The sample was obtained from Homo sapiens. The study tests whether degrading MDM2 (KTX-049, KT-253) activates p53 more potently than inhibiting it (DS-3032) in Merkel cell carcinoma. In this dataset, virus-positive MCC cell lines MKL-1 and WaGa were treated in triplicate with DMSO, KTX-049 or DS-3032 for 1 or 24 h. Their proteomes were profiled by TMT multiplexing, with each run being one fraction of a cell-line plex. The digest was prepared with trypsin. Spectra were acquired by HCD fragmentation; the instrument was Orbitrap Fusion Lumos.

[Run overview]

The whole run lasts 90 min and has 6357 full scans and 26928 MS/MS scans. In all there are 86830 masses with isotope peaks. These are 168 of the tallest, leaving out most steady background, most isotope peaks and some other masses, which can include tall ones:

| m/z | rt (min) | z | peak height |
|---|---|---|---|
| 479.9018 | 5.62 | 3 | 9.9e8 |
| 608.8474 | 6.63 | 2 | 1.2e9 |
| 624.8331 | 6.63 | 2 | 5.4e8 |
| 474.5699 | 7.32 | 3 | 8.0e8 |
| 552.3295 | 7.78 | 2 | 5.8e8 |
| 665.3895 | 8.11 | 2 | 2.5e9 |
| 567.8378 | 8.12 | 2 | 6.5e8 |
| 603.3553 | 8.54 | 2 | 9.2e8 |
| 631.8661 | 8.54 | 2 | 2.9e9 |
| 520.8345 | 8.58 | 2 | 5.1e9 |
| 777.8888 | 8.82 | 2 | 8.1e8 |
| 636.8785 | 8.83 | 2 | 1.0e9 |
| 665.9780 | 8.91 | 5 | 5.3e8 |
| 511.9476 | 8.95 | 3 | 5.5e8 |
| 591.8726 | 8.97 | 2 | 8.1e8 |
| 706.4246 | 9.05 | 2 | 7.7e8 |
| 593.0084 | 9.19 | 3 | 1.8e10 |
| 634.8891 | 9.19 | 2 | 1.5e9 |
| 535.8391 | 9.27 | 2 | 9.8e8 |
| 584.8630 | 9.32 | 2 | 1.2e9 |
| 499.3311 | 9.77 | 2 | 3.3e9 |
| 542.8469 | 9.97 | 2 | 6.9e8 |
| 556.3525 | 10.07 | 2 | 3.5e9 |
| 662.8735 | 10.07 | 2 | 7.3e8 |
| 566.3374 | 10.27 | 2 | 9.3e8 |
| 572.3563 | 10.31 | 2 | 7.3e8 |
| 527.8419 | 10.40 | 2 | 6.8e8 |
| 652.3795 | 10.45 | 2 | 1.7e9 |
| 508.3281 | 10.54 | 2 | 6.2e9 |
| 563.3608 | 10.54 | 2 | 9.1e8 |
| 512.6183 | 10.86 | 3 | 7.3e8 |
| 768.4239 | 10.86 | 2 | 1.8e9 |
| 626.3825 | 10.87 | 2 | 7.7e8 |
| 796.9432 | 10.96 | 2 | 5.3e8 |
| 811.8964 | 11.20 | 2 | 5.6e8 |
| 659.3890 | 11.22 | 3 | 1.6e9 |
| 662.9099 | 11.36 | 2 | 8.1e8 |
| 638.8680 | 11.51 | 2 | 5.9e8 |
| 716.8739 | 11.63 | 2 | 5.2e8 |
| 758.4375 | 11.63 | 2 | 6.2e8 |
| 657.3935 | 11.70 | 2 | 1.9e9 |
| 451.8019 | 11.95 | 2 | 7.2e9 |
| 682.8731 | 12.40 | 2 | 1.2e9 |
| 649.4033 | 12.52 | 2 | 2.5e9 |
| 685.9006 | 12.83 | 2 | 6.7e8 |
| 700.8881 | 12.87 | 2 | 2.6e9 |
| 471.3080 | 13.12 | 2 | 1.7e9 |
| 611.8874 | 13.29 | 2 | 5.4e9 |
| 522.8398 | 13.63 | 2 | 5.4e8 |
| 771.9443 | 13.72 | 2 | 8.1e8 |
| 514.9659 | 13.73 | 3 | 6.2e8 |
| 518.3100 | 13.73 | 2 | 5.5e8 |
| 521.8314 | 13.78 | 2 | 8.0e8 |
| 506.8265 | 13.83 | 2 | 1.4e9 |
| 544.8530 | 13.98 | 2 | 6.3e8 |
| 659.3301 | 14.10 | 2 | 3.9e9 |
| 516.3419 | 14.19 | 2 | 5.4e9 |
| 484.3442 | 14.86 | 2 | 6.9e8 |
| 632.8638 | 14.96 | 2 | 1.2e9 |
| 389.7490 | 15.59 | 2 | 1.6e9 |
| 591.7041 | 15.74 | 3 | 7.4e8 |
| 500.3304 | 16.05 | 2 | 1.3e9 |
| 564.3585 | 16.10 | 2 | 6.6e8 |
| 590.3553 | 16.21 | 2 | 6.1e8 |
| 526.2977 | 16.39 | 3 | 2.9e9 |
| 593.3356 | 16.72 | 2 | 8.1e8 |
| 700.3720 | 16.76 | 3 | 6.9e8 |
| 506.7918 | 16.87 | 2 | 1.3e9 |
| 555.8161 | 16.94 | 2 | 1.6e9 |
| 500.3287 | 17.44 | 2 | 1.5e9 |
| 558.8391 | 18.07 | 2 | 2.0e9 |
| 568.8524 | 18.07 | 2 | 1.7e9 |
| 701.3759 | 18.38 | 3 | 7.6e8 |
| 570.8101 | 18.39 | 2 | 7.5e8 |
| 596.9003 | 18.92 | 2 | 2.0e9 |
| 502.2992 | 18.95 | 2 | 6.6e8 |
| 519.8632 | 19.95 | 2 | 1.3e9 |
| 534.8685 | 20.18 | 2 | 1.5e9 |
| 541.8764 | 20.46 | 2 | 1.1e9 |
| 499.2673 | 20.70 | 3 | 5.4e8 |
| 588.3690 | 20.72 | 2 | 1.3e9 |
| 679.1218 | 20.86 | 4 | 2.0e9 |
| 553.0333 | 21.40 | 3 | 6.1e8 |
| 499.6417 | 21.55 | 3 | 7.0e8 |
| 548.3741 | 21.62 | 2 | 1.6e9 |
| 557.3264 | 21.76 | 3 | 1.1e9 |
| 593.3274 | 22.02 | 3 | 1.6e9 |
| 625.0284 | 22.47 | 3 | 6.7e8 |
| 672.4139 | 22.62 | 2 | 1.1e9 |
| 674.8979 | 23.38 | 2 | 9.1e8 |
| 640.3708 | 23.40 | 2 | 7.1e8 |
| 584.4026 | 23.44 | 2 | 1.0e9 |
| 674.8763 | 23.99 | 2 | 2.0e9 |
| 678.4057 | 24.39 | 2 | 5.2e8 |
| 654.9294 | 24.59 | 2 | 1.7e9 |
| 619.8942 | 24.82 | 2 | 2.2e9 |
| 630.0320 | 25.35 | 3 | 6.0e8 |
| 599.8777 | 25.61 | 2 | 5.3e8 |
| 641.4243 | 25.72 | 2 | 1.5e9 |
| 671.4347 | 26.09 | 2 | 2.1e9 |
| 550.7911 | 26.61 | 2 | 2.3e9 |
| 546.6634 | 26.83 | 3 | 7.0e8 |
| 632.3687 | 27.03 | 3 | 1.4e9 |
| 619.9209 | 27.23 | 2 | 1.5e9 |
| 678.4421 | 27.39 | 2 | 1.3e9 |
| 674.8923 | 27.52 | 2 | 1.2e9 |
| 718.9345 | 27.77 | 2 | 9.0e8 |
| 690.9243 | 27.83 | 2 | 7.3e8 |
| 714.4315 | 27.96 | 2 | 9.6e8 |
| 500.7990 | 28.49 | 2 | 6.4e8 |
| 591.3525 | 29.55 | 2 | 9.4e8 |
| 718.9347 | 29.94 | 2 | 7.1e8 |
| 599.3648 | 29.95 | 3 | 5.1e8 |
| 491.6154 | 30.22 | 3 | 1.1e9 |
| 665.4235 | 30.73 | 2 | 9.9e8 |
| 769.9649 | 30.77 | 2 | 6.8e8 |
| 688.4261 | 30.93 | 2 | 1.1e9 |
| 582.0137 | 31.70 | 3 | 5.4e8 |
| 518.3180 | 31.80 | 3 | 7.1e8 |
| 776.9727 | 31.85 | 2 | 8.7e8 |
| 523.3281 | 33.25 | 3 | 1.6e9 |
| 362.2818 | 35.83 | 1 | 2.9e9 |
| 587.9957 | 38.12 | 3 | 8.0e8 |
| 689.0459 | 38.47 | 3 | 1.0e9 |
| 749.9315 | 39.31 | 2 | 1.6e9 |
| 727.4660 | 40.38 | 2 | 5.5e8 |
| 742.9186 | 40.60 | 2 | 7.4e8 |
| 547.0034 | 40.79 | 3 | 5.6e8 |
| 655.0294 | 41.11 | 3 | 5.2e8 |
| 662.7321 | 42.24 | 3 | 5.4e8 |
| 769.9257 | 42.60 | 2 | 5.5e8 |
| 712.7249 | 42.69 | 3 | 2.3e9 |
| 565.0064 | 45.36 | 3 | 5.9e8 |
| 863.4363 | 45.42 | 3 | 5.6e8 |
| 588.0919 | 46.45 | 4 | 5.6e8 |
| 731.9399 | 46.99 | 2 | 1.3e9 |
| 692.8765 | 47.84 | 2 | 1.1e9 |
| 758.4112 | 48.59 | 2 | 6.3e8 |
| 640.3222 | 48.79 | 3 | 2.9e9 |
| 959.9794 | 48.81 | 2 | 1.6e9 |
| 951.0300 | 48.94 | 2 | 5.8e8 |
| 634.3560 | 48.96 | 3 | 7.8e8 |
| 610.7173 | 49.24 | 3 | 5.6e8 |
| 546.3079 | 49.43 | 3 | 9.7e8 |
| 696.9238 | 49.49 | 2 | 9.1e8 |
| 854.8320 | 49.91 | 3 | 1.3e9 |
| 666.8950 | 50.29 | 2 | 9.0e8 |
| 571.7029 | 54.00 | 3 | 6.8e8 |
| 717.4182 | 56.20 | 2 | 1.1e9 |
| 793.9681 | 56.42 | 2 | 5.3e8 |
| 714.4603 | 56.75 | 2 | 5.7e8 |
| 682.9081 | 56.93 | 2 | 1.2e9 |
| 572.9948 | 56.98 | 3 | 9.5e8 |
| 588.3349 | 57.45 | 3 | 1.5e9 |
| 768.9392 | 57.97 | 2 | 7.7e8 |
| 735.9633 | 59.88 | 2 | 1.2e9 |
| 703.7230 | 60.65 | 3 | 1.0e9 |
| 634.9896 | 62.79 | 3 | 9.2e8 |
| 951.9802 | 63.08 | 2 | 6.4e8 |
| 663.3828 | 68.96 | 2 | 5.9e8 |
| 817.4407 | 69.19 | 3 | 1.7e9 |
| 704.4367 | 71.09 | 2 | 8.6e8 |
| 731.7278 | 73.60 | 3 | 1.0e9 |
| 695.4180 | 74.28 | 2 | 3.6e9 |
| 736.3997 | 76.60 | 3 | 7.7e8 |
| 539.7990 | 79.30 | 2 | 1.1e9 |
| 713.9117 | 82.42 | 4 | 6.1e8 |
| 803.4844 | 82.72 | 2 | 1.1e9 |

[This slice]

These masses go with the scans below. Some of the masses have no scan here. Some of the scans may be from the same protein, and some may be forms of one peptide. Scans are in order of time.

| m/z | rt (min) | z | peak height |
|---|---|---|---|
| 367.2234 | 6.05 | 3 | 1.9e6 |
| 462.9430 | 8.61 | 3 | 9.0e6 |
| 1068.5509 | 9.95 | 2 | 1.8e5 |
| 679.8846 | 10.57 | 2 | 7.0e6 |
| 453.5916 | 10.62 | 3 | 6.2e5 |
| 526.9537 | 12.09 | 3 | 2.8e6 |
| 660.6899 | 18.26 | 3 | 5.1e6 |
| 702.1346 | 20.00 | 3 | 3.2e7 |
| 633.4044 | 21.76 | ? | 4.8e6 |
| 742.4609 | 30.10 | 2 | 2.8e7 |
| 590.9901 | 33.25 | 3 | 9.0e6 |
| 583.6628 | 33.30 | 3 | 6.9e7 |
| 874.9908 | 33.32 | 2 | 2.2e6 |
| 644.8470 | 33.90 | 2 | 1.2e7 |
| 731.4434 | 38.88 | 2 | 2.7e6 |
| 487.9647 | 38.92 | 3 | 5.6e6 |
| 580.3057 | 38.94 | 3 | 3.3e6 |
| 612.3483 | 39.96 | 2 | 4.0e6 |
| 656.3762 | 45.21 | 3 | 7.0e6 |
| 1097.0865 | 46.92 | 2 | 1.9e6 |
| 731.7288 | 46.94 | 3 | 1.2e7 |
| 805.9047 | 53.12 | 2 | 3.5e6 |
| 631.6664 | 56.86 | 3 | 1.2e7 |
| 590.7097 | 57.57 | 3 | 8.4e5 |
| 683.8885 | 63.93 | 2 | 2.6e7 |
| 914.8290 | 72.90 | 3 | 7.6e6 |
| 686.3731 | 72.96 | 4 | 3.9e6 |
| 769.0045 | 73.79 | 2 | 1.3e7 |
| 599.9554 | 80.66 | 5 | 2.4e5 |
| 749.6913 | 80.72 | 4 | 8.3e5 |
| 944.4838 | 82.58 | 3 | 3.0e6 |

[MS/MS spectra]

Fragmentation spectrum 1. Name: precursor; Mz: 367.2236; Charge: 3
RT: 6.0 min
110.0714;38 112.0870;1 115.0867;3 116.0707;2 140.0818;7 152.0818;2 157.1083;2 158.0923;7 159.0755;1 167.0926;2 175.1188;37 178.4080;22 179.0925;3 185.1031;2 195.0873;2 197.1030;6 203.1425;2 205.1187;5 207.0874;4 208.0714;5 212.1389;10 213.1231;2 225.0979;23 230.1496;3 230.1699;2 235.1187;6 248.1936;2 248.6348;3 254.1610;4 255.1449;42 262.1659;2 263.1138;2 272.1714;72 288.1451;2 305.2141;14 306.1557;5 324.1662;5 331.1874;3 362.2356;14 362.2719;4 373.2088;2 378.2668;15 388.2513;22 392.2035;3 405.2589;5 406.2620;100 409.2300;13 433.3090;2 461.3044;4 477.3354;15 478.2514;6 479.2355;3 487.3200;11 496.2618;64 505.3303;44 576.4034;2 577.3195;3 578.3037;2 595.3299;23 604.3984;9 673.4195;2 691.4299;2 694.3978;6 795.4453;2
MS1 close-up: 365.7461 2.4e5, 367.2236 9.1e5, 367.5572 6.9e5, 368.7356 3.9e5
What each peak is:
- 110.0714: imm(H)
- 112.0870: imm(R-NH3)
- 157.1083: y1-H2O
- 158.0923: y1-NH3
- 175.1188: y1
- 197.1030: int SH-CO
- 205.1187: y3(2+)
- 207.0874: int SH-H2O
- 225.0979: int SH
- 235.1187: int HP
- 248.6348: y4(2+)
- 254.1610: y2-H2O
- 255.1449: y2-NH3
- 272.1714: y2
- 305.2141: cleaved tag
- 306.1557: int VSH-H2O
- 324.1662: int VSH
- 378.2668: a1
- 392.2035: y3-NH3
- 406.2620: b1
- 409.2300: y3
- 477.3354: a2
- 478.2514: y4-H2O
- 479.2355: y4-NH3
- 487.3200: b2-H2O
- 496.2618: y4
- 505.3303: b2
- 576.4034: a3
- 577.3195: y5-H2O
- 578.3037: y5-NH3
- 595.3299: y5
- 604.3984: b3
- 673.4195: b4-H2O
- 691.4299: b4
- 694.3978: y6
Candidate peptides: {"[+304.2071]-TVVSHPR": "99%"}
Source protein: Clustered mitochondria protein homolog (CLUH, O75153)

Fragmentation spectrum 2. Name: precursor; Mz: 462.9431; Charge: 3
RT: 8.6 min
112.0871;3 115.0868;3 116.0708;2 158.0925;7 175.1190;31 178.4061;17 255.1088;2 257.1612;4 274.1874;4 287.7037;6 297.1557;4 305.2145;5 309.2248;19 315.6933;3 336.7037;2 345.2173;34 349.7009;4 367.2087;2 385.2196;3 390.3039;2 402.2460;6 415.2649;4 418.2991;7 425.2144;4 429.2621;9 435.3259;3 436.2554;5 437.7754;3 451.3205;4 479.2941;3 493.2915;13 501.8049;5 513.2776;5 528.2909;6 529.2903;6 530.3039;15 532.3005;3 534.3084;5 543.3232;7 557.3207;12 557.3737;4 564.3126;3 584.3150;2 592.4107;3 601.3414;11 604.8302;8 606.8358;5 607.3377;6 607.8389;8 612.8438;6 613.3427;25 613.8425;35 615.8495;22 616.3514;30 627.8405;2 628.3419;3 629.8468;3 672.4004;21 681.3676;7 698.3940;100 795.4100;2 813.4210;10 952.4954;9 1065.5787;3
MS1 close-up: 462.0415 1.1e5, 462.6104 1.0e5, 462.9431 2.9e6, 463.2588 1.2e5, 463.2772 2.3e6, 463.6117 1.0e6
What each peak is:
- 112.0871: imm(R-NH3)
- 158.0925: y1-NH3
- 175.1190: y1
- 257.1612: y2-NH3
- 274.1874: y2
- 287.7037: b2(2+)
- 297.1557: int PAQ
- 305.2145: cleaved tag
- 336.7037: b3-NH3(2+)
- 345.2173: b3(2+)
- 349.7009: y6(2+)
- 385.2196: y3-NH3
- 390.3039: a1
- 402.2460: y3
- 418.2991: b1
- 425.2144: int PAQQ
- 429.2621: b5(2+)
- 493.2915: b6(2+)
- 513.2776: y4-NH3
- 530.3039: y4
- 557.3207: b7(2+)
- 557.3737: b2-NH3
- 584.3150: y5-NH3
- 601.3414: y5
- 672.4004: b3-NH3
- 681.3676: y6-NH3
- 698.3940: y6
- 795.4100: y7-H2O
- 813.4210: y7
- 952.4954: y8-NH3
Candidate peptides: {"[+304.2071]-LRDPAQQVR": "99%"}
Source protein: Condensin complex subunit 1 (NCAPD2, Q15021)

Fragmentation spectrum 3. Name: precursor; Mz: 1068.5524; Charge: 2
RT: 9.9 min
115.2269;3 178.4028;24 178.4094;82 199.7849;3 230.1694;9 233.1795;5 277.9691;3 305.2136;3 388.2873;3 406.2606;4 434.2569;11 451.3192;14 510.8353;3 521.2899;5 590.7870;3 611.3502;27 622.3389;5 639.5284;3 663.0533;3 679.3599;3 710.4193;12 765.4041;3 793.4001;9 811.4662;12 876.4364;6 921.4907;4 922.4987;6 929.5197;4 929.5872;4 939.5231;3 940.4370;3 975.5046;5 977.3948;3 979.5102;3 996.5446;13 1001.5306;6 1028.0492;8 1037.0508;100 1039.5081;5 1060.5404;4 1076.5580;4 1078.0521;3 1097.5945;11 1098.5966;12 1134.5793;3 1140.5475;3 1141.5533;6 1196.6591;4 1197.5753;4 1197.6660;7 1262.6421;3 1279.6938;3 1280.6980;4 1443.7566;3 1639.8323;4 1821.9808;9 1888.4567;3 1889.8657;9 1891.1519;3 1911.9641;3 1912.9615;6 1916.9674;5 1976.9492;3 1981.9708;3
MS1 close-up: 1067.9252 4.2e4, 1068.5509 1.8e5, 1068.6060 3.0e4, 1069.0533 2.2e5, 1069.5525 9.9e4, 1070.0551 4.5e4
What each peak is:
- 305.2136: cleaved tag
- 406.2606: a1
- 434.2569: b1
- 451.3192: y1
- 521.2899: b2
- 611.3502: y2
- 622.3389: b3
- 679.3599: b4
- 710.4193: y3
- 765.4041: a5
- 793.4001: b5
- 811.4662: y4
- 876.4364: b6-CH4SO
- 922.4987: y5-NH3
- 939.5231: y5
- 940.4370: b6
- 975.5046: b7-CH4SO
- 996.5446: y6
- 1039.5081: b7
- 1076.5580: b8-CH4SO
- 1097.5945: y7
- 1098.5966: y7 iso1
- 1140.5475: b8
- 1196.6591: y8
- 1197.5753: b9
- 1279.6938: y9-CH4SO
- 1280.6980: y9-CH4SO iso1
Candidate peptides: {"[+304.2071]-ESTGNM[+15.9949]VTGQTVC[+57.0215]K[+304.2071]": "99%"}
Source protein: Condensin complex subunit 1 (NCAPD2, Q15021)

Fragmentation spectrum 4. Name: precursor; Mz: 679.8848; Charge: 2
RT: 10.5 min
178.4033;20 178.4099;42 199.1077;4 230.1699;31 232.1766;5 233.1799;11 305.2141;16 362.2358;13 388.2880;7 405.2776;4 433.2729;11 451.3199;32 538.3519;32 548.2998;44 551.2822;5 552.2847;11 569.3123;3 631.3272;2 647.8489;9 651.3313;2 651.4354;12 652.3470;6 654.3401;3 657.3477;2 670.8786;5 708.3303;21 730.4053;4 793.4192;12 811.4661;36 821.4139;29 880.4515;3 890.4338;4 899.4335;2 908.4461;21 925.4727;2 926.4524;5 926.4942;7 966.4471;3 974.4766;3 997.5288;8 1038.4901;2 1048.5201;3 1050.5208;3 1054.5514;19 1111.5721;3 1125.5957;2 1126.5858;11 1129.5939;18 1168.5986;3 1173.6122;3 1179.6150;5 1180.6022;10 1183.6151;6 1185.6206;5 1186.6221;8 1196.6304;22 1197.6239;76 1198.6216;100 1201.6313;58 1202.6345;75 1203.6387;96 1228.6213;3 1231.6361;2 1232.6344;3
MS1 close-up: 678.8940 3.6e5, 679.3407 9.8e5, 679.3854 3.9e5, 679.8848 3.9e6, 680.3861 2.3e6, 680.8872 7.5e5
What each peak is:
- 305.2141: cleaved tag
- 362.2358: b1
- 405.2776: a2
- 433.2729: b2
- 451.3199: y1
- 538.3519: y2
- 548.2998: b3
- 651.4354: y3
- 670.8786: parent-H2O(2+)
- 708.3303: b4
- 793.4192: a5
- 811.4661: y4
- 821.4139: b5
- 880.4515: a6
- 890.4338: b6-H2O
- 908.4461: b6
- 926.4942: y5
- 997.5288: y6
Candidate peptides: {"[+304.2071]-GADC[+57.0215]LSK[+304.2071]": "99%"}
Source protein: ATPase family AAA domain-containing protein 2 (ATAD2, Q6PL18) (or a close relative)

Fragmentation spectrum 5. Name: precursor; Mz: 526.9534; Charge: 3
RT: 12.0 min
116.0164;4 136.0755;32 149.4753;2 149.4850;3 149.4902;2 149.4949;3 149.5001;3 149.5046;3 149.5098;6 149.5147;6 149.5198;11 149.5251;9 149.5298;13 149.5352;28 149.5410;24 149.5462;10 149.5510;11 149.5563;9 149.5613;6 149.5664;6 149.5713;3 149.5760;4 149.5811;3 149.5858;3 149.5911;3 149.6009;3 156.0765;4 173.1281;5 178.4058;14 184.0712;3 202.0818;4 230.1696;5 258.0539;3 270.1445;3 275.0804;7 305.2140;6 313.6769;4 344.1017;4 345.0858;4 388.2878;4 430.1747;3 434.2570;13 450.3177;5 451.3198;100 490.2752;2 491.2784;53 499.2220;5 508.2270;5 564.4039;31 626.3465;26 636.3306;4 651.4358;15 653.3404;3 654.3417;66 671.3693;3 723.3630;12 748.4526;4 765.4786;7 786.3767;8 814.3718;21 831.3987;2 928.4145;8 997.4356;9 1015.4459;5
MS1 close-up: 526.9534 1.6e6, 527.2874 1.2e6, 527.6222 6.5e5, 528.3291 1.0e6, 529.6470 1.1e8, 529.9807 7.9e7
What each peak is:
- 136.0755: imm(Y)
- 184.0712: int NS-H2O
- 202.0818: int NS
- 275.0804: int C[+57.0215]N
- 305.2140: cleaved tag
- 434.2570: b1
- 451.3198: y1
- 491.2784: b2
- 564.4039: y2
- 626.3465: a3
- 636.3306: b3-H2O
- 651.4358: y3
- 654.3417: b3
- 748.4526: y4-NH3
- 765.4786: y4
- 786.3767: a4
- 814.3718: b4
- 928.4145: b5
- 997.4356: b6-H2O
- 1015.4459: b6
Candidate peptides: {"[+304.2071]-EGYC[+57.0215]NSLK[+304.2071]": "99%"}
Source protein: Cytochrome c oxidase assembly factor 5 (COA5, Q86WW8)

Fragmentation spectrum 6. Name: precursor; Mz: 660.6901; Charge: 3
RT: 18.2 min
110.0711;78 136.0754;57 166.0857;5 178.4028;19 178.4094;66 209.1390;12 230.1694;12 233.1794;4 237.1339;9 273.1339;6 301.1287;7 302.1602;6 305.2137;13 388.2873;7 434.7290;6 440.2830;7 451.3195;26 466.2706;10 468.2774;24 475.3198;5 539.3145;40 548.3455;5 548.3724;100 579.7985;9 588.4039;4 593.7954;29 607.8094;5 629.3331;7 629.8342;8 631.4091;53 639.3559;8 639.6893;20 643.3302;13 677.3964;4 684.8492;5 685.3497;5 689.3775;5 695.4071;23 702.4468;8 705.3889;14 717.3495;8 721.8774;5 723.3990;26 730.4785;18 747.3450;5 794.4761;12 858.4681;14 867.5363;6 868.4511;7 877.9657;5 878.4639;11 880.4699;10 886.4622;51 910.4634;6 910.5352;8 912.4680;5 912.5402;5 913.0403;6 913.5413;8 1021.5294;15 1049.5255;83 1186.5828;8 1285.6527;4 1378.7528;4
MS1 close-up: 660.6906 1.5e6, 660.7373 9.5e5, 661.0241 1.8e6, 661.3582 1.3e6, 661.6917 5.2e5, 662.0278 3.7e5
What each peak is:
- 110.0711: imm(H)
- 136.0754: imm(Y)
- 209.1390: int HV-CO
- 237.1339: int HV
- 273.1339: int YH-CO
- 301.1287: int YH
- 305.2137: cleaved tag
- 440.2830: a1
- 451.3195: y1
- 466.2706: y5(2+)
- 468.2774: b1
- 539.3145: b2
- 548.3724: y2
- 593.7954: b7(2+)
- 629.3331: y7(2+)
- 629.8342: y7(2+) iso1
- 631.4091: y3-CH4SO
- 639.3559: parent-CH4SO(3+)
- 643.3302: b8(2+)
- 677.3964: y3-H2O
- 695.4071: y3
- 705.3889: b4-H2O
- 723.3990: b4
- 730.4785: y4-CH4SO
- 747.3450: int PSYYHV
- 794.4761: y4
- 858.4681: a5
- 867.5363: y5-CH4SO
- 868.4511: b5-H2O
- 886.4622: b5
- 1021.5294: a6
- 1049.5255: b6
- 1186.5828: b7
- 1285.6527: b8
Candidate peptides: {"[+304.2071]-YAPSYYHVM[+15.9949]PK[+304.2071]": "99%"}
Source protein: ATPase family AAA domain-containing protein 2 (ATAD2, Q6PL18)

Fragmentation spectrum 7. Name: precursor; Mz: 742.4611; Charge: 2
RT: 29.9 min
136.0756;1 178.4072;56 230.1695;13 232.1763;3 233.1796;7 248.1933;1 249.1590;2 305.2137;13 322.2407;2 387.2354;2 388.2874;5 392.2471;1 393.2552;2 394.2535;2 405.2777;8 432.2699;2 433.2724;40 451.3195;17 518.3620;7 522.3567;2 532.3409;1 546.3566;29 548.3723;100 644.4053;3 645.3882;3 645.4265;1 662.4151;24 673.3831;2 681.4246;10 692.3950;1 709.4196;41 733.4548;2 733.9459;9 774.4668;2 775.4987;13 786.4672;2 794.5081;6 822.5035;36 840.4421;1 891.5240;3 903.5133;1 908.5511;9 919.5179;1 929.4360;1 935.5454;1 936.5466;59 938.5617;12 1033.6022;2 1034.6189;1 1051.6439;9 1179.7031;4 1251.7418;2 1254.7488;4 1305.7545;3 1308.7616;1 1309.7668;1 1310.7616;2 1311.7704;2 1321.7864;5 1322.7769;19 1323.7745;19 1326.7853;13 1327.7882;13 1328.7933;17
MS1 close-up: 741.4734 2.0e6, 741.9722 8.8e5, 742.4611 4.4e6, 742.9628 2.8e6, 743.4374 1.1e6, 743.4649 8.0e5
What each peak is:
- 136.0756: imm(Y)
- 305.2137: cleaved tag
- 405.2777: a1
- 433.2724: b1
- 451.3195: y1
- 518.3620: a2
- 546.3566: b2
- 548.3723: y2
- 644.4053: y3-H2O
- 645.3882: y3-NH3
- 662.4151: y3
- 681.4246: a3
- 692.3950: b3-NH3
- 709.4196: b3
- 733.4548: parent-H2O(2+)
- 733.9459: parent-NH3(2+)
- 775.4987: y4
- 794.5081: a4
- 822.5035: b4
- 908.5511: a5
- 919.5179: b5-NH3
- 936.5466: b5
- 938.5617: y5
- 1033.6022: b6
- 1034.6189: y6-NH3
- 1051.6439: y6
Candidate peptides: {"[+304.2071]-QLYLNPK[+304.2071]": "99%"}
Source protein: Condensin complex subunit 1 (NCAPD2, Q15021)
Likely also present: [+304.2071]-QVLEEMK[+304.2071] [z=2] - b2 532.3409, b3 645.4265, b4 774.4668, y4 840.4421, b5 903.5133

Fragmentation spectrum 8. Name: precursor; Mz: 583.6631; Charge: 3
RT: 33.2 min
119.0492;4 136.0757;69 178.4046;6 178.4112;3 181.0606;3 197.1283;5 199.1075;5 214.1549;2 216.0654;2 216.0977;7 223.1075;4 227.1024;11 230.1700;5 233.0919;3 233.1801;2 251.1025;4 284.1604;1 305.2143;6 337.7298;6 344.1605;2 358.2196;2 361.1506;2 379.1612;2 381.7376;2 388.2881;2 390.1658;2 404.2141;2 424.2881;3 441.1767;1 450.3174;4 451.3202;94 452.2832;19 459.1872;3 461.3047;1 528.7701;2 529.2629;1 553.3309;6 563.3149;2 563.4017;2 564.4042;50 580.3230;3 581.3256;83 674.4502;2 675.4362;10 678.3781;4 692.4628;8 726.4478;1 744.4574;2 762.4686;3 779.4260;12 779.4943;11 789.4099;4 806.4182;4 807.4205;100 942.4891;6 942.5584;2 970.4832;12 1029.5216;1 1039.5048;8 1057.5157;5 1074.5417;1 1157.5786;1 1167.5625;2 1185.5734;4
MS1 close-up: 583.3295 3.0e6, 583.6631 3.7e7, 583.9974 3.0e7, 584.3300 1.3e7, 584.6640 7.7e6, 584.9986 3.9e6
What each peak is:
- 136.0757: imm(Y)
- 199.1075: int EP-CO
- 216.0977: int SQ
- 223.1075: int YS-CO
- 227.1024: int EP
- 233.0919: int YS-H2O
- 251.1025: int YS
- 305.2143: cleaved tag
- 361.1506: int YSQ-H2O
- 379.1612: int YSQ
- 381.7376: y4-NH3(2+)
- 390.1658: int PEY
- 424.2881: a1
- 451.3202: y1
- 452.2832: b1
- 553.3309: a2
- 563.3149: b2-H2O
- 564.4042: y2
- 581.3256: b2
- 674.4502: y3-H2O
- 675.4362: y3-NH3
- 678.3781: b3
- 692.4628: y3
- 762.4686: y4-NH3
- 779.4260: a4
- 779.4943: y4
- 789.4099: b4-H2O
- 807.4205: b4
- 942.4891: a5
- 942.5584: y5
- 970.4832: b5
- 1029.5216: a6
- 1039.5048: b6-H2O
- 1057.5157: b6
- 1157.5786: a7
- 1167.5625: b7-H2O
- 1185.5734: b7
Candidate peptides: {"[+304.2071]-FEPEYSQIK[+304.2071]": "99%"}
Source protein: La-related protein 1 (LARP1, Q6PKG0)

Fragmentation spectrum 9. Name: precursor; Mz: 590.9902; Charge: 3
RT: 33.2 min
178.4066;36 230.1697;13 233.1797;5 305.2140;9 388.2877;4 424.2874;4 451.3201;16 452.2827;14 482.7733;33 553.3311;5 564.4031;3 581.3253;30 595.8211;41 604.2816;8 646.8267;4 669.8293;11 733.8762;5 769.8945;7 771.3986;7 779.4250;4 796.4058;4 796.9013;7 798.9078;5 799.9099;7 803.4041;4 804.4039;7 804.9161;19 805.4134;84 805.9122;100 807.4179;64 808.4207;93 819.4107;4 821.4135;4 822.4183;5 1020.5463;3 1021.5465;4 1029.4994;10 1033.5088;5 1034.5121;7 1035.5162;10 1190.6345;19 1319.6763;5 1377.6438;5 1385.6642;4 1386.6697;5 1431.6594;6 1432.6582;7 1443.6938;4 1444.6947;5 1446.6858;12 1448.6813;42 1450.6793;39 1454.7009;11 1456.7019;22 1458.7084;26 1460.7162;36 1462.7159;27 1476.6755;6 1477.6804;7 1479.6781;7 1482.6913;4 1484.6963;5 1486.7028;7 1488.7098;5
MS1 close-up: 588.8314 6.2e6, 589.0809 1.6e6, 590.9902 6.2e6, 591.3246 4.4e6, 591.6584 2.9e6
What each peak is: no ion series assigned
Candidate peptides: none found

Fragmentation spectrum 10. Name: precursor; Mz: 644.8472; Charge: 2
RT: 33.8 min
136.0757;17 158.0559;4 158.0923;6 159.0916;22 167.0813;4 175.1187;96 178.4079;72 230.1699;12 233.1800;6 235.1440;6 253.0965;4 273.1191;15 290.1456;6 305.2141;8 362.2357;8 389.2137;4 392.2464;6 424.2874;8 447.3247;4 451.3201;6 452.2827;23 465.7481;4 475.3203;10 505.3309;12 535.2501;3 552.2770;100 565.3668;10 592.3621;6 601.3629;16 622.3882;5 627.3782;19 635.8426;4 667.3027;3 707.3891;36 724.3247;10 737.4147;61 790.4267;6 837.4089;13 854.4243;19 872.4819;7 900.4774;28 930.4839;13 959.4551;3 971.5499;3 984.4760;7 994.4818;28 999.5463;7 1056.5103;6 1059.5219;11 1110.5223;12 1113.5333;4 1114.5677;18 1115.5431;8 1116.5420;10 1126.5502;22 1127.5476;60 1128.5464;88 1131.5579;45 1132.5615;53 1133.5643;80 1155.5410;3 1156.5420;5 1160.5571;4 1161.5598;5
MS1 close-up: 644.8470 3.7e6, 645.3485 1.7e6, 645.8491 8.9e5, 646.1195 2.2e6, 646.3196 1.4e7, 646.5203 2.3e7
What each peak is:
- 136.0757: imm(Y)
- 158.0923: y1-NH3
- 175.1187: y1
- 273.1191: y2-NH3
- 290.1456: y2
- 305.2141: cleaved tag
- 389.2137: y3
- 424.2874: a1
- 452.2827: b1
- 535.2501: y4-NH3
- 552.2770: y4
- 565.3668: b2
- 622.3882: b3
- 635.8426: parent-H2O(2+)
- 667.3027: y5
- 724.3247: y6
- 737.4147: b4
- 837.4089: y7
- 872.4819: a5
- 900.4774: b5
- 971.5499: a6
- 999.5463: b6
- 1114.5677: b7
Candidate peptides: {"[+304.2071]-FLGDYVDR": "99%"}
Source protein: Serine/threonine-protein phosphatase PP1-beta catalytic subunit (PPP1CB, P62140) (or a close relative)

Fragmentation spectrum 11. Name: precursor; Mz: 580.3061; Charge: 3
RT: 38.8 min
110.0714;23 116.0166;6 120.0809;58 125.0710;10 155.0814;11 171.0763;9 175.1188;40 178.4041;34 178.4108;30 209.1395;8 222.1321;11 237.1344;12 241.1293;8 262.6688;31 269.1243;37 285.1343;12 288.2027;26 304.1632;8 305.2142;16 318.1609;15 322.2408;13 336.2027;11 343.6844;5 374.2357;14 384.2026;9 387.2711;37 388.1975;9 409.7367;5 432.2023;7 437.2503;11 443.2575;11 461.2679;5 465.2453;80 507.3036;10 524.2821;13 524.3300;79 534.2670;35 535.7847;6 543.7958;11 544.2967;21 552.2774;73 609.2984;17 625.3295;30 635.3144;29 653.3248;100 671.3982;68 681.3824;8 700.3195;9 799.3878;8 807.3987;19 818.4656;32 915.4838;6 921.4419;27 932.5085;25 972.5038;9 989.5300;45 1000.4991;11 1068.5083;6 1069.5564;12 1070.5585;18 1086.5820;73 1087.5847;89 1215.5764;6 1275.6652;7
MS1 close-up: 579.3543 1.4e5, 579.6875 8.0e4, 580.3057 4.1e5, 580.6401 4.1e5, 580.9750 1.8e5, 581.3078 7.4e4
What each peak is:
- 110.0714: imm(H)
- 120.0809: imm(F)
- 155.0814: int PG
- 175.1188: y1
- 209.1395: int HV-CO
- 237.1344: int HV
- 262.6688: y4(2+)
- 269.1243: int PGN
- 285.1343: int FH
- 288.2027: y2
- 305.2142: cleaved tag
- 336.2027: y5(2+)
- 384.2026: int FHV
- 387.2711: y3
- 409.7367: y6(2+)
- 432.2023: int FFH
- 437.2503: a1
- 465.2453: b1
- 507.3036: y4-NH3
- 524.2821: a2
- 524.3300: y4
- 534.2670: b2-H2O
- 543.7958: y9(2+)
- 552.2774: b2
- 625.3295: a3
- 635.3144: b3-H2O
- 653.3248: b3
- 671.3982: y5
- 700.3195: int PGNFFH
- 807.3987: b5
- 818.4656: y6
- 915.4838: y7-NH3
- 921.4419: b6
- 932.5085: y7
- 972.5038: y8-NH3
- 989.5300: y8
- 1068.5083: b7
- 1069.5564: y9-NH3
- 1086.5820: y9
- 1087.5847: y9 iso1
- 1215.5764: b8
Candidate peptides: {"[+304.2071]-C[+57.0215]STPGNFFHVLR": "99%"}
Source protein: 2-oxoglutarate dehydrogenase complex component E1 (OGDH, Q02218)

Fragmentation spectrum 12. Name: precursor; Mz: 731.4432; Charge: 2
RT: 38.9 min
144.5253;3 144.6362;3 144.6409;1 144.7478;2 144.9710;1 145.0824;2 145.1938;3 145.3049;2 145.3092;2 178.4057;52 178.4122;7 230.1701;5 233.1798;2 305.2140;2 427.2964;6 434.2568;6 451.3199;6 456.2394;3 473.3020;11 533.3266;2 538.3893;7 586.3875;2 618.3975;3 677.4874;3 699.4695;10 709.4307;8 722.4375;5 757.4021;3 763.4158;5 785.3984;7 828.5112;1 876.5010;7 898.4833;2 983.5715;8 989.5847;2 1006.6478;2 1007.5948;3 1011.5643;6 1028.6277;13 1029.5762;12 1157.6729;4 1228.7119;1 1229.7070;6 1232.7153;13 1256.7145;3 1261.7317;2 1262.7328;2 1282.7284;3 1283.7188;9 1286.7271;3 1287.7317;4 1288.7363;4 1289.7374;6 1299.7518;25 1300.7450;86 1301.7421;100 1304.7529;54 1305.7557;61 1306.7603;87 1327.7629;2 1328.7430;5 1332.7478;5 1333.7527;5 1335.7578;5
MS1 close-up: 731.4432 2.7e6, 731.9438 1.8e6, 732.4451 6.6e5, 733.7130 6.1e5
What each peak is:
- 305.2140: cleaved tag
- 434.2568: b1
- 451.3199: y1
- 533.3266: b2
- 722.4375: parent-H2O(2+)
- 898.4833: b5
- 983.5715: a6
- 1011.5643: b6
- 1028.6277: y6
Candidate peptides: {"[+304.2071]-EVYTTLK[+304.2071]": "85%"}
Source protein: Tyrosine 3-monooxygenase (TH, P07101)

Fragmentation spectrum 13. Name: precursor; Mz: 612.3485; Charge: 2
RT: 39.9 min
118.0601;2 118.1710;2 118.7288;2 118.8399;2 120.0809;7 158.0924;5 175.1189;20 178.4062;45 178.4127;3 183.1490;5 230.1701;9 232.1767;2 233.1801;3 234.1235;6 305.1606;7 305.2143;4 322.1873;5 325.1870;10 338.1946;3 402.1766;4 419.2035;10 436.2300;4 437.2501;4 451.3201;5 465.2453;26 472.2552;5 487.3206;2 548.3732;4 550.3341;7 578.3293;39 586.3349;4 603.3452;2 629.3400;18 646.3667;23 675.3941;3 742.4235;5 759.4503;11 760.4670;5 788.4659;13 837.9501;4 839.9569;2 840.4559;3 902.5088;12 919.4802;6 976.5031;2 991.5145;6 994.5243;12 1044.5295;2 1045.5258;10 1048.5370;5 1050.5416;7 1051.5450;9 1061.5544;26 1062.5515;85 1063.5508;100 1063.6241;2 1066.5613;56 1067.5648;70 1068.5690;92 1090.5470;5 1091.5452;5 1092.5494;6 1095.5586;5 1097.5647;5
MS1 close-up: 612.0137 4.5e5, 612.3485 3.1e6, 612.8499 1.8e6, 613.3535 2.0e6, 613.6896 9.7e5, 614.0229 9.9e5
What each peak is:
- 120.0809: imm(F)
- 158.0924: y1-NH3
- 175.1189: y1
- 305.1606: y2-NH3
- 305.2143: cleaved tag
- 322.1873: y2
- 325.1870: int PLN
- 419.2035: y3-NH3
- 436.2300: y3
- 437.2501: a1
- 465.2453: b1
- 472.2552: int PLNF
- 550.3341: a2
- 578.3293: b2
- 603.3452: parent-H2O(2+)
- 629.3400: y5-NH3
- 646.3667: y5
- 742.4235: y6-NH3
- 759.4503: y6
- 760.4670: a4
- 788.4659: b4
- 902.5088: b5
Candidate peptides: {"[+304.2071]-C[+57.0215]LPLNFR": "99%"}
Source protein: ATPase family AAA domain-containing protein 2 (ATAD2, Q6PL18) (or a close relative)

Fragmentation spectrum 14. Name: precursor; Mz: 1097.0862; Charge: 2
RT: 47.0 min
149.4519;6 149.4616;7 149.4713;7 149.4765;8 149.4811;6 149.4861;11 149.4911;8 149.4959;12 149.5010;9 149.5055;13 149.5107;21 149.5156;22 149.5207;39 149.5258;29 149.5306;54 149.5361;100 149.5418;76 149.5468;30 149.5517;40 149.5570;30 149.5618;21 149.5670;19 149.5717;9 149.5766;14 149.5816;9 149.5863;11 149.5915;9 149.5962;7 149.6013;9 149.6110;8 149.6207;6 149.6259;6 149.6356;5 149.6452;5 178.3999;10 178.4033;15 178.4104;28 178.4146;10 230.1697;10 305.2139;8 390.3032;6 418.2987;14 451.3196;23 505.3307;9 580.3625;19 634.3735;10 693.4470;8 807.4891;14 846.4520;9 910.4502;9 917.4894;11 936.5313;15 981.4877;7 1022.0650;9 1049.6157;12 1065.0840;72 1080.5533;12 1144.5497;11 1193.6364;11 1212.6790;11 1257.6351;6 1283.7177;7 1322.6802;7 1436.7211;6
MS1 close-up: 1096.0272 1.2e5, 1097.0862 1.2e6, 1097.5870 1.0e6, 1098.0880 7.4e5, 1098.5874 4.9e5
What each peak is:
- 305.2139: cleaved tag
- 390.3032: a1
- 418.2987: b1
- 451.3196: y1
- 505.3307: b2
- 580.3625: y2
- 634.3735: b3
- 693.4470: y3
- 807.4891: y4
- 846.4520: b5-CH4SO
- 910.4502: b5
- 917.4894: b6-CH4SO
- 936.5313: y5
- 981.4877: b6
- 1049.6157: y6
- 1065.0840: parent-CH4SO(2+)
- 1080.5533: b7-CH4SO
- 1144.5497: b7
- 1193.6364: b8-CH4SO
- 1212.6790: y7
- 1257.6351: b8
- 1283.7177: y8
- 1322.6802: b9-CH4SO
- 1436.7211: b10-CH4SO
Candidate peptides: {"[+304.2071]-LSEM[+15.9949]EAYLENIEK[+304.2071]": "99%"}
Source protein: U3 small nucleolar ribonucleoprotein protein MPP10 (MPHOSPH10, O00566)

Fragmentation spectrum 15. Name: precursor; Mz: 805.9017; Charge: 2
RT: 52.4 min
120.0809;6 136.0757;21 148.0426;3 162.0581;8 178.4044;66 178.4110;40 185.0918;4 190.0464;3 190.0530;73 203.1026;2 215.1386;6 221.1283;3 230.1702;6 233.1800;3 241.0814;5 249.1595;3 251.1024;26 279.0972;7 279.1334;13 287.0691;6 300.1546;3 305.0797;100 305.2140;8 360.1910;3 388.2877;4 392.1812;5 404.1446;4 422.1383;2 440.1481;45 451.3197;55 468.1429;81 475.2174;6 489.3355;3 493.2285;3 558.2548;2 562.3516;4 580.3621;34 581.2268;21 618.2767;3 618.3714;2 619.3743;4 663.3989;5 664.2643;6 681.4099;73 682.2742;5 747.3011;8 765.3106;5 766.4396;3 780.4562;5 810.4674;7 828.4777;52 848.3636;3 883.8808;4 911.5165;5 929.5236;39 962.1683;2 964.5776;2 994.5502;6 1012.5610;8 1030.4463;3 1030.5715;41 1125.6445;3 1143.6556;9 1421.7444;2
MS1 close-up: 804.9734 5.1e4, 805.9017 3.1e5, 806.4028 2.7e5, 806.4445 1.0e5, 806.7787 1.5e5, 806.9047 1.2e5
What each peak is:
- 120.0809: imm(F)
- 136.0757: imm(Y)
- 162.0581: a1
- 185.0918: int TT-H2O
- 190.0530: b1
- 203.1026: int TT
- 215.1386: int LT
- 241.0814: b2-CH4SO
- 251.1024: int DY-CO
- 279.0972: int DY
- 287.0691: b2-H2O
- 305.0797: b2
- 305.2140: cleaved tag
- 392.1812: int DYL
- 404.1446: b3-CH4SO
- 440.1481: a3
- 451.3197: y1
- 468.1429: b3
- 493.2285: int DYLT
- 562.3516: y2-H2O
- 580.3621: y2
- 581.2268: b4
- 618.2767: b5-CH4SO
- 663.3989: y3-H2O
- 664.2643: b5-H2O
- 681.4099: y3
- 682.2742: b5
- 765.3106: b6-H2O
- 810.4674: y4-H2O
- 828.4777: y4
- 911.5165: y5-H2O
- 929.5236: y5
- 1012.5610: y6-H2O
- 1030.5715: y6
- 1125.6445: y7-H2O
- 1143.6556: y7
- 1421.7444: y9
Candidate peptides: {"[+42.0106]-M[+15.9949]DYLTTFTEK[+304.2071]": "99%"}
Source protein: Isoform 2 of Oxidation resistance protein 1 (OXR1, Q8N573-2)

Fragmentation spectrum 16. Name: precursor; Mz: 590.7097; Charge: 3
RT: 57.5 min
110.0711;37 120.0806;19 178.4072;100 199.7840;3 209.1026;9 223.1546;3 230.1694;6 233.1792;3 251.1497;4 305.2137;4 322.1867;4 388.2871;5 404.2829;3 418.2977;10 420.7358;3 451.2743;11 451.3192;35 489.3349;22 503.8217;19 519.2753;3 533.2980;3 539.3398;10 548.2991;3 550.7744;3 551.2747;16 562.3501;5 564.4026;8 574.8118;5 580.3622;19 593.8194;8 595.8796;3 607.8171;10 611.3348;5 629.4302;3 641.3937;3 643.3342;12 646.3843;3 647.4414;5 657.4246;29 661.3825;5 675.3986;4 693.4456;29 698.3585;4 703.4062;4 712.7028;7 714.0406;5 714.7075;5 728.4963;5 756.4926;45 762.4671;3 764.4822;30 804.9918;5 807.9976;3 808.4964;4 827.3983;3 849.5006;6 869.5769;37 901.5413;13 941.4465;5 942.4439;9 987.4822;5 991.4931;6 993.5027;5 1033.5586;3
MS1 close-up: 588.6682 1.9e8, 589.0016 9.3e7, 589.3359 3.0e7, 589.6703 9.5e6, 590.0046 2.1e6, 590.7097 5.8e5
What each peak is:
- 110.0711: imm(H)
- 209.1026: int HA
- 223.1546: int IH-CO
- 251.1497: int IH
- 305.2137: cleaved tag
- 322.1867: int IHA
- 418.2977: b1
- 451.2743: y5(2+)
- 451.3192: y1
- 489.3349: b2
- 503.8217: b7(2+)
- 539.3398: b8(2+)
- 562.3501: y2-H2O
- 580.3622: y2
- 595.8796: b9(2+)
- 629.4302: a4
- 641.3937: y9(2+)
- 657.4246: b4
- 693.4456: y3
- 728.4963: a5
- 756.4926: b5
- 764.4822: y4
- 869.5769: b6
- 901.5413: y5
Candidate peptides: {"[+304.2071]-LAPAVIHALEK[+304.2071]": "99%"}
Source protein: ATPase family AAA domain-containing protein 2 (ATAD2, Q6PL18)

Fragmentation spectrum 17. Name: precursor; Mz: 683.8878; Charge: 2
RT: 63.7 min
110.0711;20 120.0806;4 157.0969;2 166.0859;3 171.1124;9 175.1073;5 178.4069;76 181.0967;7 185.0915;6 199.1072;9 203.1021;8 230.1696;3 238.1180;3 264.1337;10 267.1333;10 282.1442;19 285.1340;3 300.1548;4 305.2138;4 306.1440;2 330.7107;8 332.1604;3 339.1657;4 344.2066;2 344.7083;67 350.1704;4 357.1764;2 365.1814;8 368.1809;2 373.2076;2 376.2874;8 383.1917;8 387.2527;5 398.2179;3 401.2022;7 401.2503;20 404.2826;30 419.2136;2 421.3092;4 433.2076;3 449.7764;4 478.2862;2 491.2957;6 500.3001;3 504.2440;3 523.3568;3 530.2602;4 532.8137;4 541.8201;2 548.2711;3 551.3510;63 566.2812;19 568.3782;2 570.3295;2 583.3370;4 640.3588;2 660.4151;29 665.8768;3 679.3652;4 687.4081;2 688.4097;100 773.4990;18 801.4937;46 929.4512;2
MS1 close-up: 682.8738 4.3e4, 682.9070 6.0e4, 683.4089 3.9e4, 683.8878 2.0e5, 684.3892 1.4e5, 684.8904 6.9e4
What each peak is:
- 110.0711: imm(H)
- 120.0806: imm(F)
- 166.0859: y1
- 171.1124: int PT-CO
- 175.1073: int TT-CO
- 181.0967: int PT-H2O
- 185.0915: int TT-H2O
- 199.1072: int PT
- 203.1021: int TT
- 267.1333: y2
- 282.1442: int PTT-H2O
- 285.1340: int FH
- 300.1548: int PTT
- 305.2138: cleaved tag
- 350.1704: y3-H2O
- 368.1809: y3
- 376.2874: a1
- 398.2179: int FHL
- 401.2022: int PTTT
- 401.2503: b4(2+)
- 404.2826: b1
- 449.7764: b5(2+)
- 491.2957: b6-H2O(2+)
- 500.3001: b6(2+)
- 523.3568: a2
- 541.8201: b7-H2O(2+)
- 548.2711: y5-H2O
- 551.3510: b2
- 566.2812: y5
- 660.4151: a3
- 679.3652: y6
- 688.4097: b3
- 773.4990: a4
- 801.4937: b4
Candidate peptides: {"[+304.2071]-VFHLPTTTF": "99%"}
Source protein: 2-oxoglutarate dehydrogenase complex component E1 (OGDH, Q02218)

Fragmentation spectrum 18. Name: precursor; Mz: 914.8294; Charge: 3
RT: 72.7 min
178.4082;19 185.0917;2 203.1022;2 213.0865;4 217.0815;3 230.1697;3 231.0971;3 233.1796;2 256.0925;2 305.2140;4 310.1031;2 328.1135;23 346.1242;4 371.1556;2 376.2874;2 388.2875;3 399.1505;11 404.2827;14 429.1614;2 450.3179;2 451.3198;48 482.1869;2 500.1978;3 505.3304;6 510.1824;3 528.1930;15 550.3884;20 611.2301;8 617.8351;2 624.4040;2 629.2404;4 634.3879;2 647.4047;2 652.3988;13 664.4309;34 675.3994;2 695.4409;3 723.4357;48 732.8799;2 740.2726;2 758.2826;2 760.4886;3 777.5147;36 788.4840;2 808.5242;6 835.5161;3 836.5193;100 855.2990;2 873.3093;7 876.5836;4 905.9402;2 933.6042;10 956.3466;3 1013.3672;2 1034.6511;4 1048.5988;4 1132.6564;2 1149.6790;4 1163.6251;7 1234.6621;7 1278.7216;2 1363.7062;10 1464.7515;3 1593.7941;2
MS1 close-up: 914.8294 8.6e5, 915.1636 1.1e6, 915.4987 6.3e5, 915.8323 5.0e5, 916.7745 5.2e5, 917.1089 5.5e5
What each peak is:
- 185.0917: int PD-CO
- 203.1022: int ET-CO
- 213.0865: int PD
- 217.0815: int DT
- 231.0971: int ET
- 305.2140: cleaved tag
- 328.1135: int PDD
- 346.1242: int TED
- 376.2874: a1
- 399.1505: int PDDA
- 404.2827: b1
- 451.3198: y1
- 505.3304: b2
- 528.1930: int PDDAE
- 550.3884: y2
- 624.4040: a3
- 629.2404: int PDDAET
- 634.3879: b3-H2O
- 647.4047: y3-NH3
- 652.3988: b3
- 664.4309: y3
- 695.4409: a4
- 723.4357: b4
- 760.4886: y4-NH3
- 777.5147: y4
- 808.5242: a5
- 836.5193: b5
- 876.5836: y5
- 933.6042: y6
- 1034.6511: y7
- 1048.5988: b7
- 1132.6564: y8-NH3
- 1149.6790: y8
- 1163.6251: b8
- 1234.6621: b9
- 1278.7216: y9
- 1363.7062: b10
- 1464.7515: b11
- 1593.7941: b12
Candidate peptides: {"[+304.2071]-VTFALPDDAETEDTGVLNVK[+304.2071]": "99%"}
Source protein: U3 small nucleolar ribonucleoprotein protein MPP10 (MPHOSPH10, O00566)

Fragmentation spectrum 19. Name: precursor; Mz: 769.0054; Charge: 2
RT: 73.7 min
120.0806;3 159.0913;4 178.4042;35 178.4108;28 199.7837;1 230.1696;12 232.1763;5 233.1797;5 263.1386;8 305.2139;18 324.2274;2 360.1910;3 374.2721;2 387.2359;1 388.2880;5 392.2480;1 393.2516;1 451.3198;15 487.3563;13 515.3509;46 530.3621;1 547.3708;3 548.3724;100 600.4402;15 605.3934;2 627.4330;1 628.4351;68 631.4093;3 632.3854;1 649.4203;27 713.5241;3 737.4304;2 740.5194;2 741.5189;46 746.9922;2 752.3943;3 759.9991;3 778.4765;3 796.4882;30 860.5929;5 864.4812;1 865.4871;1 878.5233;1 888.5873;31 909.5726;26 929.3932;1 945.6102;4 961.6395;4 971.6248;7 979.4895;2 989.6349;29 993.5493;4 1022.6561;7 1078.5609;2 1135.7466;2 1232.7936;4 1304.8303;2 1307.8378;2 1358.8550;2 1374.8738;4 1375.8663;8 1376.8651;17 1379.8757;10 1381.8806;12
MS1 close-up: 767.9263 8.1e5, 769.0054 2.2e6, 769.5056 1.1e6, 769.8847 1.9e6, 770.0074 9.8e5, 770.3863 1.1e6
What each peak is:
- 120.0806: imm(F)
- 305.2139: cleaved tag
- 374.2721: a1
- 451.3198: y1
- 487.3563: a2
- 515.3509: b2
- 530.3621: y2-H2O
- 548.3724: y2
- 600.4402: a3
- 628.4351: b3
- 631.4093: y3-H2O
- 649.4203: y3
- 713.5241: a4
- 741.5189: b4
- 759.9991: parent-H2O(2+)
- 778.4765: y4-H2O
- 796.4882: y4
- 860.5929: a5
- 888.5873: b5
- 909.5726: y5
- 961.6395: a6
- 971.6248: b6-H2O
- 989.6349: b6
- 1022.6561: y6
- 1135.7466: y7
Candidate peptides: {"[+304.2071]-PLIIFTPK[+304.2071]": "99%"}
Source protein: 2-oxoglutarate dehydrogenase complex component E1 (OGDH, Q02218) (or a close relative)

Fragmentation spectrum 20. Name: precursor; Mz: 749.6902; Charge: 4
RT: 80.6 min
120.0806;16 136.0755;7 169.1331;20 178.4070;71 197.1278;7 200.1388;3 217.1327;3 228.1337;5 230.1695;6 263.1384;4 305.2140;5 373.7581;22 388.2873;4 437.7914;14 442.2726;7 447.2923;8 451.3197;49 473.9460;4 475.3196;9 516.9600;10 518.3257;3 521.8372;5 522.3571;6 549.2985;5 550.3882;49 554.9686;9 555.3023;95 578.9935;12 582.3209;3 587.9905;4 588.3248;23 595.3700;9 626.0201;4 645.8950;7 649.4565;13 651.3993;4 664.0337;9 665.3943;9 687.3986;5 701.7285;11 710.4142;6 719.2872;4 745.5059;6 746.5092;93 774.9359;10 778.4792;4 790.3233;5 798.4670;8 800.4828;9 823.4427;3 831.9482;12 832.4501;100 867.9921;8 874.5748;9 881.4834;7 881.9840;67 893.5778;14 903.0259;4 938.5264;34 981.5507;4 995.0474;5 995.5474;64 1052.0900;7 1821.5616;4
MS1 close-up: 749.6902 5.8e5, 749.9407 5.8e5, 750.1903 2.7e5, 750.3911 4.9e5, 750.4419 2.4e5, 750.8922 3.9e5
What each peak is:
- 120.0806: imm(F)
- 169.1331: int PV-CO
- 197.1278: int PV
- 200.1388: int LN-CO
- 228.1337: int LN
- 305.2140: cleaved tag
- 373.7581: y4(2+)
- 437.7914: b2(2+)
- 442.2726: b1
- 447.2923: y5(2+)
- 451.3197: y1
- 473.9460: b7(3+)
- 516.9600: b8(3+)
- 521.8372: b4(2+)
- 550.3882: y2
- 555.3023: b9(3+)
- 588.3248: b10(3+)
- 595.3700: b5(2+)
- 626.0201: b11(3+)
- 645.8950: b6(2+)
- 649.4565: y3
- 664.0337: b12(3+)
- 701.7285: b13(3+)
- 710.4142: b7(2+)
- 746.5092: y4
- 774.9359: b8(2+)
- 823.4427: b9-H2O(2+)
- 832.4501: b9(2+)
- 874.5748: b2
- 881.9840: b10(2+)
- 893.5778: y5
- 938.5264: b11(2+)
- 995.5474: b12(2+)
- 1052.0900: b13(2+)
Candidate peptides: {"[+304.2071]-HK[+304.2071]PAFTEEDVLNIFPVVK[+304.2071]": "99%"}
Source protein: Clustered mitochondria protein homolog (CLUH, O75153)

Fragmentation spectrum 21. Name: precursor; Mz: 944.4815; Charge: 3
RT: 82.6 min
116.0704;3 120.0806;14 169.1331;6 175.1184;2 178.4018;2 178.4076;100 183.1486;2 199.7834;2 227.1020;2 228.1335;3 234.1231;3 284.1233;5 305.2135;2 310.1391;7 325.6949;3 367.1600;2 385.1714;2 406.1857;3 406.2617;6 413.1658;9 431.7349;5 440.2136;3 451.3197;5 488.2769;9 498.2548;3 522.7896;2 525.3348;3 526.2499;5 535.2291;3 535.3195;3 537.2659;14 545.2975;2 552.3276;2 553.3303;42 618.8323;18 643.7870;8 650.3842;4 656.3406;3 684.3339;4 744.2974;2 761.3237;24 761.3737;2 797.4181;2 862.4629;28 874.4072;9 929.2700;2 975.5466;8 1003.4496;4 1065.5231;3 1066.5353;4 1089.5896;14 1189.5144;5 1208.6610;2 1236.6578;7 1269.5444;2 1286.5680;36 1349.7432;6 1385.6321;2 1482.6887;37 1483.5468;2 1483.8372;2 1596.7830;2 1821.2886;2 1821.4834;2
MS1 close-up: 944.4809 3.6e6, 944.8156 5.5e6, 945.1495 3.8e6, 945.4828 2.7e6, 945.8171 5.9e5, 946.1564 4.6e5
What each peak is:
- 120.0806: imm(F)
- 175.1184: y1
- 227.1020: int PE
- 228.1335: int LN
- 284.1233: int PGE
- 305.2135: cleaved tag
- 310.1391: int PPD
- 406.1857: y3
- 406.2617: b1
- 413.1658: int PGEE
- 440.2136: int PDLN
- 525.3348: a2
- 526.2499: int PGEEL
- 535.2291: y4
- 535.3195: b2-H2O
- 537.2659: int PPDLN
- 553.3303: b2
- 643.7870: y11(2+)
- 650.3842: b3
- 684.3339: int PPDLNF
- 744.2974: y6-NH3
- 761.3237: y6
- 862.4629: b5
- 874.4072: y7
- 975.5466: b6
- 1003.4496: y8
- 1089.5896: b7
- 1189.5144: y10
- 1208.6610: a8
- 1236.6578: b8
- 1269.5444: y11-NH3
- 1286.5680: y11
- 1349.7432: b9
- 1385.6321: y12
- 1482.6887: y13
Candidate peptides: {"[+304.2071]-TFPPDLNFLPVPGEELPEEC[+57.0215]AR": "99%"}
Source protein: Clustered mitochondria protein homolog (CLUH, O75153)

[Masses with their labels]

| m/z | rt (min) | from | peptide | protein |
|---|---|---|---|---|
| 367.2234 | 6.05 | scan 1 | [+304.2071]-TVVSHPR | CLUH |
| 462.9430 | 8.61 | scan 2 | [+304.2071]-LRDPAQQVR | NCAPD2 |
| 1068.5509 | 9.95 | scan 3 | [+304.2071]-ESTGNM[+15.9949]VTGQTVC[+57.0215]K[+304.2071] | NCAPD2 |
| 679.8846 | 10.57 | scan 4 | [+304.2071]-GADC[+57.0215]LSK[+304.2071] | ATAD2 (or a close relative) |
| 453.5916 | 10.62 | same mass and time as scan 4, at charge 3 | [+304.2071]-GADC[+57.0215]LSK[+304.2071] | ATAD2 (or a close relative) |
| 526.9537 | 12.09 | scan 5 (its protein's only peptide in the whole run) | [+304.2071]-EGYC[+57.0215]NSLK[+304.2071] | COA5 (rests on one peptide) |
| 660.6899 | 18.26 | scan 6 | [+304.2071]-YAPSYYHVM[+15.9949]PK[+304.2071] | ATAD2 |
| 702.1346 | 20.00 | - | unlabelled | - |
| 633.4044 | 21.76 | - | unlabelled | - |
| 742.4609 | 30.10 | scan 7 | [+304.2071]-QLYLNPK[+304.2071] | NCAPD2 |
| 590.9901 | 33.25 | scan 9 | unlabelled | - |
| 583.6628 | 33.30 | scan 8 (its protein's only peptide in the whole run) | [+304.2071]-FEPEYSQIK[+304.2071] | LARP1 (rests on one peptide) |
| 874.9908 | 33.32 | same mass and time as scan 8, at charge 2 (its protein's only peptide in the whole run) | [+304.2071]-FEPEYSQIK[+304.2071] | LARP1 (rests on one peptide) |
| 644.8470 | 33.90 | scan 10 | [+304.2071]-FLGDYVDR | PPP1CB (or a close relative) |
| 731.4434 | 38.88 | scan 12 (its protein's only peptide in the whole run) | [+304.2071]-EVYTTLK[+304.2071] | TH (rests on one peptide) |
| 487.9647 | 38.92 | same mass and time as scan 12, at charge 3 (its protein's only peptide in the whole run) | [+304.2071]-EVYTTLK[+304.2071] | TH (rests on one peptide) |
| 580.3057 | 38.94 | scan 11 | [+304.2071]-C[+57.0215]STPGNFFHVLR | OGDH |
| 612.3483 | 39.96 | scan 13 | [+304.2071]-C[+57.0215]LPLNFR | ATAD2 (or a close relative) |
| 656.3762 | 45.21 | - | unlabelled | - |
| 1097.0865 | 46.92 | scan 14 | [+304.2071]-LSEM[+15.9949]EAYLENIEK[+304.2071] | MPHOSPH10 |
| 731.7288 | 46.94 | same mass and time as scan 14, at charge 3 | [+304.2071]-LSEM[+15.9949]EAYLENIEK[+304.2071] | MPHOSPH10 |
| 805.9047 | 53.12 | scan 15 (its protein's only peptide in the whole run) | [+42.0106]-M[+15.9949]DYLTTFTEK[+304.2071] | OXR1 (rests on one peptide) |
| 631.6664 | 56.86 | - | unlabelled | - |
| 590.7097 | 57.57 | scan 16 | [+304.2071]-LAPAVIHALEK[+304.2071] | ATAD2 |
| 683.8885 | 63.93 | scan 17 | [+304.2071]-VFHLPTTTF | OGDH |
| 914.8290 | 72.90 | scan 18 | [+304.2071]-VTFALPDDAETEDTGVLNVK[+304.2071] | MPHOSPH10 |
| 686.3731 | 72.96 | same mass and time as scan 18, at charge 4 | [+304.2071]-VTFALPDDAETEDTGVLNVK[+304.2071] | MPHOSPH10 |
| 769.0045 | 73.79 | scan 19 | [+304.2071]-PLIIFTPK[+304.2071] | OGDH (or a close relative) |
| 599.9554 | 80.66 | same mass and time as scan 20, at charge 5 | [+304.2071]-HK[+304.2071]PAFTEEDVLNIFPVVK[+304.2071] | CLUH |
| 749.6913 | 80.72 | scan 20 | [+304.2071]-HK[+304.2071]PAFTEEDVLNIFPVVK[+304.2071] | CLUH |
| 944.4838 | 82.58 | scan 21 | [+304.2071]-TFPPDLNFLPVPGEELPEEC[+57.0215]AR | CLUH |

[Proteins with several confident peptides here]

- Scans 1, 20 and 21: 3 peptides of Clustered mitochondria protein homolog (CLUH, O75153). These scans cover residues 510-516, 569-590 and 952-969 of its 1309 residues.
- Scans 2, 3 and 7: 3 peptides of Condensin complex subunit 1 (NCAPD2, Q15021). These scans cover residues 584-597, 699-705 and 1101-1109 of its 1401 residues.
- Scans 4, 6, 13 and 16: 4 peptides of ATPase family AAA domain-containing protein 2 (ATAD2, Q6PL18). These scans cover residues 387-393, 498-504, 809-819 and 1118-1128 of its 1390 residues. 2 of the peptides could also come from a close relative.
- Scans 11, 17 and 19: 3 peptides of 2-oxoglutarate dehydrogenase complex component E1 (OGDH, Q02218). These scans cover residues 185-193, 832-843 and 853-860 of its 1023 residues. 1 of the peptides could also come from a close relative.
- Scans 14 and 18: 2 peptides of U3 small nucleolar ribonucleoprotein protein MPP10 (MPHOSPH10, O00566). These scans cover residues 207-219 and 331-350 of its 681 residues.